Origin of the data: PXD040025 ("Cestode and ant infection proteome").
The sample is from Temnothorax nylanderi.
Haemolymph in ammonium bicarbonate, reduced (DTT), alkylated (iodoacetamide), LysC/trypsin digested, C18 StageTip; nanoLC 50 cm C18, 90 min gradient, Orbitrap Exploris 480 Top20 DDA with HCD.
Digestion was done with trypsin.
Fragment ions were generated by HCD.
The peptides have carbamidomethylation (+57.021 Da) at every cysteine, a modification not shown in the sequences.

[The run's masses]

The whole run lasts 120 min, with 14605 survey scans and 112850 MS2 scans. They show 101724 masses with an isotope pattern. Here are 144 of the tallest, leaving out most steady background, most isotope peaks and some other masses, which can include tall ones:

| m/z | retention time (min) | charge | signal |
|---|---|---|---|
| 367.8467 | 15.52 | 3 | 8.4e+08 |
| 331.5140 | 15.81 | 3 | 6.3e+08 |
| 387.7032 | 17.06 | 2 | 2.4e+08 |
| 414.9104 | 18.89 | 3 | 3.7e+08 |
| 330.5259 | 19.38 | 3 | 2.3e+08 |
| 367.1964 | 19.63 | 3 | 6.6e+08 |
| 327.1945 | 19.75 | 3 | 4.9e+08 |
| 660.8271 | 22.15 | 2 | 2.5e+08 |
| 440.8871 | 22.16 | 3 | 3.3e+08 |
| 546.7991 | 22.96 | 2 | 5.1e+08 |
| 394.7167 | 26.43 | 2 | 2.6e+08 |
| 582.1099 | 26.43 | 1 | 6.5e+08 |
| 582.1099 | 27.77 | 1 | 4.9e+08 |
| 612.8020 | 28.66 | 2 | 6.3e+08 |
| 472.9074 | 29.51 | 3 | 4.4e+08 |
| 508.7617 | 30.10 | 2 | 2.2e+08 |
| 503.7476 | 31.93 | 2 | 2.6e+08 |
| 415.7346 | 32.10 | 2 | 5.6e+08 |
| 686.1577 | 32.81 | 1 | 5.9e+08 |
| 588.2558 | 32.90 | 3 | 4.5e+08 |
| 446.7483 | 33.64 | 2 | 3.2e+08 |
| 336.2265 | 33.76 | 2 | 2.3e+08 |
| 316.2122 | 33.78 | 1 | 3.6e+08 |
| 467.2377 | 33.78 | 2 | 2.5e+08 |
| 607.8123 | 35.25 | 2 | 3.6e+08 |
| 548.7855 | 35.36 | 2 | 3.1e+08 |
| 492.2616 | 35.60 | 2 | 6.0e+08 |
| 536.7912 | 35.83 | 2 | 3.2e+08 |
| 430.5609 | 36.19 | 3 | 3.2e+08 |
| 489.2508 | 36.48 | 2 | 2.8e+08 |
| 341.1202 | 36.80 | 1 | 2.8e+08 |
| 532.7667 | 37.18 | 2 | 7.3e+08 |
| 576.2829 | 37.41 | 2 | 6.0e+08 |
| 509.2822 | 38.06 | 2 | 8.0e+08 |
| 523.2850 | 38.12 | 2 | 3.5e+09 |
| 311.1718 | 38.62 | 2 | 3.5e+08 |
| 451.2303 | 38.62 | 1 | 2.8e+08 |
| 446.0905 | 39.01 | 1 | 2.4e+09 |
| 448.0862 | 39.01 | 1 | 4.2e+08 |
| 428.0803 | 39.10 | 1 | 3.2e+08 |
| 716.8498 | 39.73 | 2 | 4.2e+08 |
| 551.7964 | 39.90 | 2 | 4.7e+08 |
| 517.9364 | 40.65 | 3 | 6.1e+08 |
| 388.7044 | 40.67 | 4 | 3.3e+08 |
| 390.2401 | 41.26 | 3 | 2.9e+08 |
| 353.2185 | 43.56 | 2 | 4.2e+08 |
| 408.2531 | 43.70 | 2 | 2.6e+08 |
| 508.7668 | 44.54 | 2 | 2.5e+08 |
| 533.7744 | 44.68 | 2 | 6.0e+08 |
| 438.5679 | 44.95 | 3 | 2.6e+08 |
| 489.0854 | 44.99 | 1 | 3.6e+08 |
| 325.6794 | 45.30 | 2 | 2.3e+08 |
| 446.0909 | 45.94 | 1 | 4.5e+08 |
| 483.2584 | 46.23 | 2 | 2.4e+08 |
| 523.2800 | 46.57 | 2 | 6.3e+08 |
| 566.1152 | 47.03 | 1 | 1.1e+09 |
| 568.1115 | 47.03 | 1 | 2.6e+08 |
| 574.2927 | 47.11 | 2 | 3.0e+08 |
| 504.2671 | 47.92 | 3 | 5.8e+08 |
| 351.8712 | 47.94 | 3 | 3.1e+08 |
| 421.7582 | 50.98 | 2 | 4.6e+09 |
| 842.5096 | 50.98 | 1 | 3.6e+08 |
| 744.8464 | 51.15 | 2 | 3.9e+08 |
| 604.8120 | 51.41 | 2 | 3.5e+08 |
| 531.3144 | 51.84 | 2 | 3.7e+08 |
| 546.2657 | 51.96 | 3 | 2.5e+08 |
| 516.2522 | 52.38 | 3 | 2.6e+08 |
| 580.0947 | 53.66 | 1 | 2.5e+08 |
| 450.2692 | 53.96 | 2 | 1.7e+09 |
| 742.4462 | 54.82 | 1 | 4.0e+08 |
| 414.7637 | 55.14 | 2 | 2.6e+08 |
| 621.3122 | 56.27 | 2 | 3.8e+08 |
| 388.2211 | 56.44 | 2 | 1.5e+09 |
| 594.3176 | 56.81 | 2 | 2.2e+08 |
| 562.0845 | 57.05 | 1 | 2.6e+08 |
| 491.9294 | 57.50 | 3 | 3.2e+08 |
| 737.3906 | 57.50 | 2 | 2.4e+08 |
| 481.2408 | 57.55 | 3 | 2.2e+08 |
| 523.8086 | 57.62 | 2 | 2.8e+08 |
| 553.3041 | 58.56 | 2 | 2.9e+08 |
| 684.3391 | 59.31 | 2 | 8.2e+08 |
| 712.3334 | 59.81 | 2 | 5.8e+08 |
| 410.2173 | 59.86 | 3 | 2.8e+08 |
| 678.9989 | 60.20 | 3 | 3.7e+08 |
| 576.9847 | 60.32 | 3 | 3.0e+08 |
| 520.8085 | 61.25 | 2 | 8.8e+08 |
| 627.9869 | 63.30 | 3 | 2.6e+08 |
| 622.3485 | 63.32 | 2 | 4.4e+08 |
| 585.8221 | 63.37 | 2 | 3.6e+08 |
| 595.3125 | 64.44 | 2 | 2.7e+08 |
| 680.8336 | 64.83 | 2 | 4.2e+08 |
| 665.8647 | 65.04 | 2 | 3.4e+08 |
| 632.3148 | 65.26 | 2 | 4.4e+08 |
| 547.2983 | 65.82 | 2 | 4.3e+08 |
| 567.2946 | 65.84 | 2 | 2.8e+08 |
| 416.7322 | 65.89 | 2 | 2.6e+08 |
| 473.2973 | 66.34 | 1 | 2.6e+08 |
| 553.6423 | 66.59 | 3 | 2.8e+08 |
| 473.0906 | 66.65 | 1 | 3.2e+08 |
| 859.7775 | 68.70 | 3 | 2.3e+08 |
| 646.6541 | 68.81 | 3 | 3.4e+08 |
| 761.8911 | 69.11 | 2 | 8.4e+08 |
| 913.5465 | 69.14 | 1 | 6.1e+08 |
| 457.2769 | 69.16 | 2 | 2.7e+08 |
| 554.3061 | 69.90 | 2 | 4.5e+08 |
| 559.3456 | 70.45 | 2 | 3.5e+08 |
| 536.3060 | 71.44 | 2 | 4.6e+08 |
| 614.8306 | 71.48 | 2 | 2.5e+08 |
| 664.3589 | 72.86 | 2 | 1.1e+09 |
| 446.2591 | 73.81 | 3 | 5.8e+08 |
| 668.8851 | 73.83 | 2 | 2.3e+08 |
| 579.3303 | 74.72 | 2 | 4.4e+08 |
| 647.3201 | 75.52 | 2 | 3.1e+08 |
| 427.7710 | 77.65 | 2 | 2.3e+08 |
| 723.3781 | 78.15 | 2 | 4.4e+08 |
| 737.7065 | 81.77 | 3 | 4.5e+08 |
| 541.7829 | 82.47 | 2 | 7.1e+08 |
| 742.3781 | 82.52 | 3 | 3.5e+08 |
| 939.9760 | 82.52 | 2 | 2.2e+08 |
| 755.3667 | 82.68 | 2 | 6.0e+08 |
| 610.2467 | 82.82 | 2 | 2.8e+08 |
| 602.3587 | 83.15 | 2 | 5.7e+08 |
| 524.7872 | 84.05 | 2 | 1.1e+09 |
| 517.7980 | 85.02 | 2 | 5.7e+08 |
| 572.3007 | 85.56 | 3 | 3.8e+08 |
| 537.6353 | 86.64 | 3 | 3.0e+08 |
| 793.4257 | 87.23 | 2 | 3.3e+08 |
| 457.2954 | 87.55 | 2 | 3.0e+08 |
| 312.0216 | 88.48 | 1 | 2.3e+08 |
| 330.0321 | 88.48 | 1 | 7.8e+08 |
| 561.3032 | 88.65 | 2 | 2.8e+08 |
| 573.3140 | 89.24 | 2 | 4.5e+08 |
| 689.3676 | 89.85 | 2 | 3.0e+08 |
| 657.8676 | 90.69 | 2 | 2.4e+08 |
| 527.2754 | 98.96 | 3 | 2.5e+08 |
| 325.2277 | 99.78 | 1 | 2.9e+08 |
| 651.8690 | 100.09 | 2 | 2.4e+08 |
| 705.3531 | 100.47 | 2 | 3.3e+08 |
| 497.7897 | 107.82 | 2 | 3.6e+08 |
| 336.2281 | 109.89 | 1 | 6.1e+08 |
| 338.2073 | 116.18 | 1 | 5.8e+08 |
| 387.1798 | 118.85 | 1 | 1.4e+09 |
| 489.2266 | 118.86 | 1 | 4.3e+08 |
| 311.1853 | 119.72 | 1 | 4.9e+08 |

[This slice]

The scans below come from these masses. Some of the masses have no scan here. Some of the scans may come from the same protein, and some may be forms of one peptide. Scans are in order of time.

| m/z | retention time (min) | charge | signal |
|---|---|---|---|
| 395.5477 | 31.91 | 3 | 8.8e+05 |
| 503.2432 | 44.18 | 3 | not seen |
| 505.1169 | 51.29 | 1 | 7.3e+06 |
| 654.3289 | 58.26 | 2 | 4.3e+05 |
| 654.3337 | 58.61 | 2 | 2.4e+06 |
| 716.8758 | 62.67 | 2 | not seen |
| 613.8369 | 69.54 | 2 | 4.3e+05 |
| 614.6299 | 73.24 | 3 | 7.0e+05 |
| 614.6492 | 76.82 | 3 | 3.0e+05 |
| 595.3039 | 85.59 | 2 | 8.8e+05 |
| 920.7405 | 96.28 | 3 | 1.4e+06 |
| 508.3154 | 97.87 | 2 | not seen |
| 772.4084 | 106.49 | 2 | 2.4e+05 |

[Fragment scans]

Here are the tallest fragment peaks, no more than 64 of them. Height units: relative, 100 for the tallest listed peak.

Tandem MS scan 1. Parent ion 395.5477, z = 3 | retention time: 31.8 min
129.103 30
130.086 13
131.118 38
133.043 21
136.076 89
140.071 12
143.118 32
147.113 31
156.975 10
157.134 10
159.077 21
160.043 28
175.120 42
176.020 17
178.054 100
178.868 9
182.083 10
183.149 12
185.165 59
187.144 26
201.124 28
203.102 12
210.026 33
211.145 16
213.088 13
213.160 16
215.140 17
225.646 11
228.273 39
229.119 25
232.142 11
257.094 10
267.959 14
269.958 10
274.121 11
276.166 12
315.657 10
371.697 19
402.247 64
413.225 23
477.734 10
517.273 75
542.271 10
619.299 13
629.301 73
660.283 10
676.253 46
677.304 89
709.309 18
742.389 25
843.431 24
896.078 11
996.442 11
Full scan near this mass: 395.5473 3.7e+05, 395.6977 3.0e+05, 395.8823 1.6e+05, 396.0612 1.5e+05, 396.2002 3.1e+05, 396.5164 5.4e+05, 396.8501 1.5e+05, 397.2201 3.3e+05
Explained peaks: 175.120 y1 +R, 276.166 y2 +T, 413.225 y3 +H, 542.271 y4 +E, 629.301 y5 +S, 742.389 y6 +L, 371.697 y6++, 843.431 y7 +T, 213.160 b2 +IV, 477.734 y8-H2O++, 185.165 a2
Rank 1: IVETLSEHTR 99%
From: Insulin-like growth factor-binding protein complex acid labile subunit (LOC112455466, A0A6J1PTJ7, Temnothorax curvispinosus)

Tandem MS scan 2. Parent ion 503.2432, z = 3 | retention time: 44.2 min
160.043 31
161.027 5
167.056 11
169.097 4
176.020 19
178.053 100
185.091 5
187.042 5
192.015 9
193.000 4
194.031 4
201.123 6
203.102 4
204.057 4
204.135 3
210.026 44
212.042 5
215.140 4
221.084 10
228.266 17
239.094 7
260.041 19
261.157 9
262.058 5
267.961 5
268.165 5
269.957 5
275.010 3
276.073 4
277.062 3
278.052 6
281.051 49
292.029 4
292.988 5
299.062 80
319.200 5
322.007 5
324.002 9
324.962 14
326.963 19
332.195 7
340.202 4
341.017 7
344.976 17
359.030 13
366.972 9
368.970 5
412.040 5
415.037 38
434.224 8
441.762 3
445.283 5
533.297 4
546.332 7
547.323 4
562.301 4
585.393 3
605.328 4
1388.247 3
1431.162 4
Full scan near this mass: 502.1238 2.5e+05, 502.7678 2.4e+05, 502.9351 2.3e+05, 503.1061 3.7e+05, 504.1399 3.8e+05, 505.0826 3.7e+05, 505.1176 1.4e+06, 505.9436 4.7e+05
Explained peaks: none made
Rank 1: not identified

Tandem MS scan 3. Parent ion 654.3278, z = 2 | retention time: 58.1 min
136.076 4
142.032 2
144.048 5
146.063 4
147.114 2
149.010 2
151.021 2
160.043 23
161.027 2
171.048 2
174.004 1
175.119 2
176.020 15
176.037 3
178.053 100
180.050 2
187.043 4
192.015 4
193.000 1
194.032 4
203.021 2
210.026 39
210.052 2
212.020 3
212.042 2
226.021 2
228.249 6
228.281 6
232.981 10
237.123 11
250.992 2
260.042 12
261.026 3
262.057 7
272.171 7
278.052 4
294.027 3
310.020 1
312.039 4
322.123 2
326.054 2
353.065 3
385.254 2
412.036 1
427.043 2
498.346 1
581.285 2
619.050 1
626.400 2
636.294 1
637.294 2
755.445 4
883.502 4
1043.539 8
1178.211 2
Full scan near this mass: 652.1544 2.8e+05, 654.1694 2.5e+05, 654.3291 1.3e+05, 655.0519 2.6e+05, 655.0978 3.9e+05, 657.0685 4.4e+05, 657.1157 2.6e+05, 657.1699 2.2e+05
Explained peaks: 175.119 y1 +R, 272.171 y2 +P, 385.254 y3 +L, 498.346 y4 +L, 626.400 y5 +Q, 755.445 y6 +E, 883.502 y7 +Q, 1043.539 y8 +C, 237.123 a2, 136.076 immonium Y
Rank 1: TYCQEQLLPR 90%
From: glutaryl-CoA dehydrogenase (ETF) (LOC112460204, A0A6J1QE18, Temnothorax curvispinosus)

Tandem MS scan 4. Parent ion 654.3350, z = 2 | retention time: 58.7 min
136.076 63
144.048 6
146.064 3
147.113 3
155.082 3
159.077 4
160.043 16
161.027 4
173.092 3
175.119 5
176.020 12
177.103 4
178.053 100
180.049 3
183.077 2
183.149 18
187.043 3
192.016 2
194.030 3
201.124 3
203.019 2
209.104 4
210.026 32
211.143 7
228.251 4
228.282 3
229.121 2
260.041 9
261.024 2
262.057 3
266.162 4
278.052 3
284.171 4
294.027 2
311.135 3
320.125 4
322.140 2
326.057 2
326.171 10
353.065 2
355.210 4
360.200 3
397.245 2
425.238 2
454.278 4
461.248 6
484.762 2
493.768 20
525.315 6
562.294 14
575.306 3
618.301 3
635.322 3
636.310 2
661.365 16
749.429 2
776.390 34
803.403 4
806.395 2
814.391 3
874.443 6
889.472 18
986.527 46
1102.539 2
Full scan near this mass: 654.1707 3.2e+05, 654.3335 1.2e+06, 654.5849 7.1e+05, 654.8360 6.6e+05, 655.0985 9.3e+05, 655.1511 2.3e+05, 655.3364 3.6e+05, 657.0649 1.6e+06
Explained peaks: 175.119 y1 +R, 360.200 y3 +GQ, 461.248 y4 +T, 562.294 y5 +T, 661.365 y6 +V, 776.390 y7 +D, 889.472 y8 +L, 986.527 y9 +P, 493.768 y9++, 575.306 y10++ +Y, 159.077 b2 +TG, 322.140 b3 +Y, 484.762 y9-H2O++, 183.149 internal-PL-CO, 201.124 internal-VT, 211.143 internal-PL, 229.121 internal-LD, 326.171 internal-PLD, 425.238 internal-PLDV, 136.076 immonium Y
Rank 1: TGYPLDVTTGQR 99%
From: Heterogeneous nuclear ribonucleoprotein R isoform X1 (LOC112468414, A0A6J1REF6, Temnothorax curvispinosus)

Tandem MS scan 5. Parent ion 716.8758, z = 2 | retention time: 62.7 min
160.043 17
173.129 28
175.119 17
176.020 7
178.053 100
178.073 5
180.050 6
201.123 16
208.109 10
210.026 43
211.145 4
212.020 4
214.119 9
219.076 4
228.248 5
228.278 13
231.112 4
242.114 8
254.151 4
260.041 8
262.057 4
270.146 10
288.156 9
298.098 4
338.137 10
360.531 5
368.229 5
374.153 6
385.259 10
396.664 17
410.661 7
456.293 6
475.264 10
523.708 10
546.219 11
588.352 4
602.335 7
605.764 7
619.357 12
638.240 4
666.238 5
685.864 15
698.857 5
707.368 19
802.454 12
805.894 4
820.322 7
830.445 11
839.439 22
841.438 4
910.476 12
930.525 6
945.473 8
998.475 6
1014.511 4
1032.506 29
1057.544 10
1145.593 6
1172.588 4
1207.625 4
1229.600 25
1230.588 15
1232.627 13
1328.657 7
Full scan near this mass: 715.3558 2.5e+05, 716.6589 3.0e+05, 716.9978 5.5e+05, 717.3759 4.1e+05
Explained peaks: 175.119 y1 +R, 475.264 y4 +SNV, 588.352 y5 +I, 830.445 y7 +NQ, 945.473 y8 +D, 1032.506 y9 +S, 1145.593 y10 +L, 1232.627 y11 +S, 201.123 b2 +SL, 288.156 b3 +S, 1014.511 y9-H2O, 270.146 b3-H2O, 173.129 a2
Rank 1: SLSLSDNQISNVR 99%
From: Insulin-like growth factor-binding protein complex acid labile subunit (LOC112455466, A0A6J1PTJ7, Temnothorax curvispinosus)

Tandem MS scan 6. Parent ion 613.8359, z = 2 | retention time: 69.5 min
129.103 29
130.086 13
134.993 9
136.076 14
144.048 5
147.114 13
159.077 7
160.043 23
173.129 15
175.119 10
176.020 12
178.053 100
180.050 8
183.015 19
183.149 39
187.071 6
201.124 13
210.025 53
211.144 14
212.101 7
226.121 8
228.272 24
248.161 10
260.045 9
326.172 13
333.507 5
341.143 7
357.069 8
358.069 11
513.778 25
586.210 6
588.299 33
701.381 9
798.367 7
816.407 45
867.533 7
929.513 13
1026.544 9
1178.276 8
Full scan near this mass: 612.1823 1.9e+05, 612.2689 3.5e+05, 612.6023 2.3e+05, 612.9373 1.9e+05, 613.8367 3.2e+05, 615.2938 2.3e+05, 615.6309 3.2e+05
Explained peaks: 147.114 y1 +K, 248.161 y2 +T, 588.299 y5 +PNE, 701.381 y6 +L, 816.407 y7 +D, 1026.544 y9 +PI, 513.778 y9++, 201.124 b2 +LS, 129.103 y1-H2O, 130.086 y1-NH3, 173.129 a2, 326.172 internal-PID, 341.143 internal-PNE
Rank 1: LSPIDLPNETK 98%
From: Mediator of RNA polymerase II transcription subunit 30 (DBV15_03453, A0A4S2KI78, Temnothorax longispinosus)

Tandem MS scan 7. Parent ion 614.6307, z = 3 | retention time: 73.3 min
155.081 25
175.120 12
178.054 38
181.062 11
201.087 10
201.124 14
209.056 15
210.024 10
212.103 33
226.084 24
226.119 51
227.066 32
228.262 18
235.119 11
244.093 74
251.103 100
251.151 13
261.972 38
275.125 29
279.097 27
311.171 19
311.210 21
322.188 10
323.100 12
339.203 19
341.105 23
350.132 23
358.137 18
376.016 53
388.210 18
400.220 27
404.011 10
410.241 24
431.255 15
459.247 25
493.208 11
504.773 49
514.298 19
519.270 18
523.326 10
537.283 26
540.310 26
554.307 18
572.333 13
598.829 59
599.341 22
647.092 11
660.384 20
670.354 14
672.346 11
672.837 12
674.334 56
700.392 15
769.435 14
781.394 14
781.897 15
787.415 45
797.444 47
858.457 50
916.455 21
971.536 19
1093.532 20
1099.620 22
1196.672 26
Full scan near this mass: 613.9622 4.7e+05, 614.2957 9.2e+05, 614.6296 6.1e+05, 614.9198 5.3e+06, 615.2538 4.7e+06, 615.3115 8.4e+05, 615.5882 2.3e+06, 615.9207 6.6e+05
Explained peaks: none made
Rank 1: no confident match

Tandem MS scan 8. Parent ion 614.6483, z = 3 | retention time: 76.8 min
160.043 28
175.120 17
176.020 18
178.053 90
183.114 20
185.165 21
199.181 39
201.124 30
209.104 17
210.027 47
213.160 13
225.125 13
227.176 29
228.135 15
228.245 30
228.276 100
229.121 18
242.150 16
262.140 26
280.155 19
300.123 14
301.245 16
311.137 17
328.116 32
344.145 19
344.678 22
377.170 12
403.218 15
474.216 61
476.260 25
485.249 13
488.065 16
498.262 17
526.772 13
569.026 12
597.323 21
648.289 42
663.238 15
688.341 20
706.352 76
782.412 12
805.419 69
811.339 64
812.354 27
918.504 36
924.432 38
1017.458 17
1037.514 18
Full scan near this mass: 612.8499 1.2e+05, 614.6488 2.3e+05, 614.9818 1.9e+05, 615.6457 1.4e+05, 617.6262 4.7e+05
Explained peaks: 262.140 y2 +DK, 377.170 y3 +D, 474.216 y4 +P, 648.289 y6 +SS, 811.339 y7 +Y, 924.432 y8 +I, 1037.514 y9 +I, 209.104 b2 +HA, 476.260 b5 +PGL, 706.352 b7 +TE, 805.419 b8 +V, 403.218 b8++, 918.504 b9 +I, 280.155 b6-H2O++, 688.341 b7-H2O, 344.678 b7-H2O++, 185.165 internal-VI-CO, 199.181 internal-II-CO, 201.124 internal-EV-CO, 213.160 internal-VI, 227.176 internal-II, 229.121 internal-EV, 328.116 internal-PDD, 597.323 internal-PGLTEV
Rank 1: HAPGLTEVIIYSSPDDK 99%
From: Heterogeneous nuclear ribonucleoprotein R isoform X1 (LOC112468414, A0A6J1REF6, Temnothorax curvispinosus)

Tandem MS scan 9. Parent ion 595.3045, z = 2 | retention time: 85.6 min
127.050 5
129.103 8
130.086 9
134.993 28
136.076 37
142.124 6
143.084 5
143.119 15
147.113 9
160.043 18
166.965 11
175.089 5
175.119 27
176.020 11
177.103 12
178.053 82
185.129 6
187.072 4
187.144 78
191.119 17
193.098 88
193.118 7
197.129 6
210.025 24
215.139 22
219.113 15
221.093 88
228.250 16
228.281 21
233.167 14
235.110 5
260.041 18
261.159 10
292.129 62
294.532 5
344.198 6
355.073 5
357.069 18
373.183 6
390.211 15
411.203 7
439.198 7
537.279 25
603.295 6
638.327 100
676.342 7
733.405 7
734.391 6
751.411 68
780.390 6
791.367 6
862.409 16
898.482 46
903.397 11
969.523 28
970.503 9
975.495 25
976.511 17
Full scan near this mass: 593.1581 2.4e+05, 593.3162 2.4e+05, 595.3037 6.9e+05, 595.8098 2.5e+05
Explained peaks: 175.119 y1 +R, 390.211 y3 +TN, 537.279 y4 +F, 638.327 y5 +T, 751.411 y6 +I, 898.482 y7 +F, 969.523 y8 +A, 221.093 b2 +GY, 292.129 b3 +A, 439.198 b4 +F, 373.183 y3-NH3, 733.405 y6-H2O, 734.391 y6-NH3, 193.098 a2, 411.203 a4, 187.144 internal-IT-CO, 191.119 internal-AF-CO, 197.129 internal-IT-H2O, 215.139 internal-IT, 219.113 internal-AF, 233.167 internal-FI-CO, 235.110 internal-YA, 261.159 internal-FI, 136.076 immonium Y
Rank 1: GYAFITFTNR 99%
From: Heterogeneous nuclear ribonucleoprotein R isoform X1 (LOC112468414, A0A6J1REF6, Temnothorax curvispinosus)

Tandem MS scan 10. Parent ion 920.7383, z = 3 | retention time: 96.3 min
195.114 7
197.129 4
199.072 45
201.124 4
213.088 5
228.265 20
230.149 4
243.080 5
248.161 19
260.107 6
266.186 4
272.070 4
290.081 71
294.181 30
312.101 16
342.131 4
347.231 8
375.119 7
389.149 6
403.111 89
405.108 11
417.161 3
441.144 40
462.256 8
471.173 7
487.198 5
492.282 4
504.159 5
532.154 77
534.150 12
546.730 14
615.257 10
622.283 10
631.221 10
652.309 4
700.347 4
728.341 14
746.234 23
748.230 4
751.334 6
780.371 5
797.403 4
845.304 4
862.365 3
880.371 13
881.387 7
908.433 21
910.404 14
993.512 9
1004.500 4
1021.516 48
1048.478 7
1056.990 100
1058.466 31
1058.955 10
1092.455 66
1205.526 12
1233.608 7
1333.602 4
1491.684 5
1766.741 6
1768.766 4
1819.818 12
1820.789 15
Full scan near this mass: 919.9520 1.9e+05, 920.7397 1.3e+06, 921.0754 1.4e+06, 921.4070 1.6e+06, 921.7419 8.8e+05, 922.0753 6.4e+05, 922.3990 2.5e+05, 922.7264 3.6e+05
Explained peaks: none made
Rank 1: no reliable match

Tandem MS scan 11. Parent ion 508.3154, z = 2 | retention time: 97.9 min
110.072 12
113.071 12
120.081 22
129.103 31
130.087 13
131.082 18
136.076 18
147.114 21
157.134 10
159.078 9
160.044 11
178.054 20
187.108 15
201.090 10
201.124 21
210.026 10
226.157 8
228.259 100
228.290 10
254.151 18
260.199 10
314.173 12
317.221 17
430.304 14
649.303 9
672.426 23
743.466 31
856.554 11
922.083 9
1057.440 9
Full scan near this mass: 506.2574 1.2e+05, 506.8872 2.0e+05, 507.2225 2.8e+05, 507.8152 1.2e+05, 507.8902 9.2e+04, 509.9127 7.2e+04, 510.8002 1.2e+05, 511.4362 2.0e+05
Explained peaks: 147.114 y1 +K, 260.199 y2 +L, 317.221 y3 +G, 430.304 y4 +I, 672.426 y6 +EL, 743.466 y7 +A, 856.554 y8 +L, 159.078 b2 +GT, 129.103 y1-H2O, 130.087 y1-NH3, 254.151 b3-H2O, 131.082 a2, 314.173 internal-LAE
Rank 1: GTLAELIGLK as its M+1 isotope 99%
From: Insulin-like growth factor-binding protein complex acid labile subunit (LOC112455466, A0A6J1PTJ7, Temnothorax curvispinosus)

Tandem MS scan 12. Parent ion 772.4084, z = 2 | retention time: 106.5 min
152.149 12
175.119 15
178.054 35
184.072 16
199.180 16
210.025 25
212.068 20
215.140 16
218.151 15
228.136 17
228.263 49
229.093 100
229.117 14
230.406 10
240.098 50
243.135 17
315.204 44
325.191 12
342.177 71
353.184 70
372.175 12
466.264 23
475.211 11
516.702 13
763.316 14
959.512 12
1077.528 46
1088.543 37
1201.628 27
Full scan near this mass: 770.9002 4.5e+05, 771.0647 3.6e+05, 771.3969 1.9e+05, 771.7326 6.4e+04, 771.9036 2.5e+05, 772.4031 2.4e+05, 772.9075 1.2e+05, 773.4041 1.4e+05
Explained peaks: 218.151 y2 +AK, 959.512 y9, 1088.543 y10 +E, 1201.628 y11 +I, 229.093 b2 +NN, 342.177 b3 +L, 212.068 b2-NH3, 372.175 internal-IEE
Rank 1: NNLIEEIEEGALAK as its M+1 isotope 90%
From: Insulin-like growth factor-binding protein complex acid labile subunit (LOC112455466, A0A6J1PTJ7, Temnothorax curvispinosus)

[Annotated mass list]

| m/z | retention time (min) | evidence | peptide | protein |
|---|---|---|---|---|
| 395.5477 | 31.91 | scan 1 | IVETLSEHTR | Insulin-like growth factor-binding protein complex acid labile subunit (A0A6J1PTJ7) |
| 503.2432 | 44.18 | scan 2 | unknown | - |
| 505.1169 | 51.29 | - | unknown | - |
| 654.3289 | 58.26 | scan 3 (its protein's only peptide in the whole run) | TYCQEQLLPR | glutaryl-CoA dehydrogenase (ETF) (A0A6J1QE18) (rests on one peptide) |
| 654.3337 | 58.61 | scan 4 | TGYPLDVTTGQR | Heterogeneous nuclear ribonucleoprotein R isoform X1 (A0A6J1REF6) |
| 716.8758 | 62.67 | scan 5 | SLSLSDNQISNVR | Insulin-like growth factor-binding protein complex acid labile subunit (A0A6J1PTJ7) |
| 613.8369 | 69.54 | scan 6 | LSPIDLPNETK | Mediator of RNA polymerase II transcription subunit 30 (A0A4S2KI78) |
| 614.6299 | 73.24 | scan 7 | unknown | - |
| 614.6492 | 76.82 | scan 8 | HAPGLTEVIIYSSPDDK | Heterogeneous nuclear ribonucleoprotein R isoform X1 (A0A6J1REF6) |
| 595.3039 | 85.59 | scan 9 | GYAFITFTNR | Heterogeneous nuclear ribonucleoprotein R isoform X1 (A0A6J1REF6) |
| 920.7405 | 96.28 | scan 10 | unknown | - |
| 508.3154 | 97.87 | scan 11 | GTLAELIGLK as its M+1 isotope | Insulin-like growth factor-binding protein complex acid labile subunit (A0A6J1PTJ7) |
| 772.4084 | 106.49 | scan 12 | NNLIEEIEEGALAK as its M+1 isotope | Insulin-like growth factor-binding protein complex acid labile subunit (A0A6J1PTJ7) |

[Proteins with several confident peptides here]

- Scans 1, 5, 11 and 12: 4 peptides of Insulin-like growth factor-binding protein complex acid labile subunit (LOC112455466, A0A6J1PTJ7, Temnothorax curvispinosus). These scans cover residues 102-114, 214-223, 337-350 and 464-473 of its 635 residues.
- Scans 4, 8 and 9: 3 peptides of Heterogeneous nuclear ribonucleoprotein R isoform X1 (LOC112468414, A0A6J1REF6, Temnothorax curvispinosus). These scans cover residues 131-142, 202-211 and 264-280 of its 663 residues.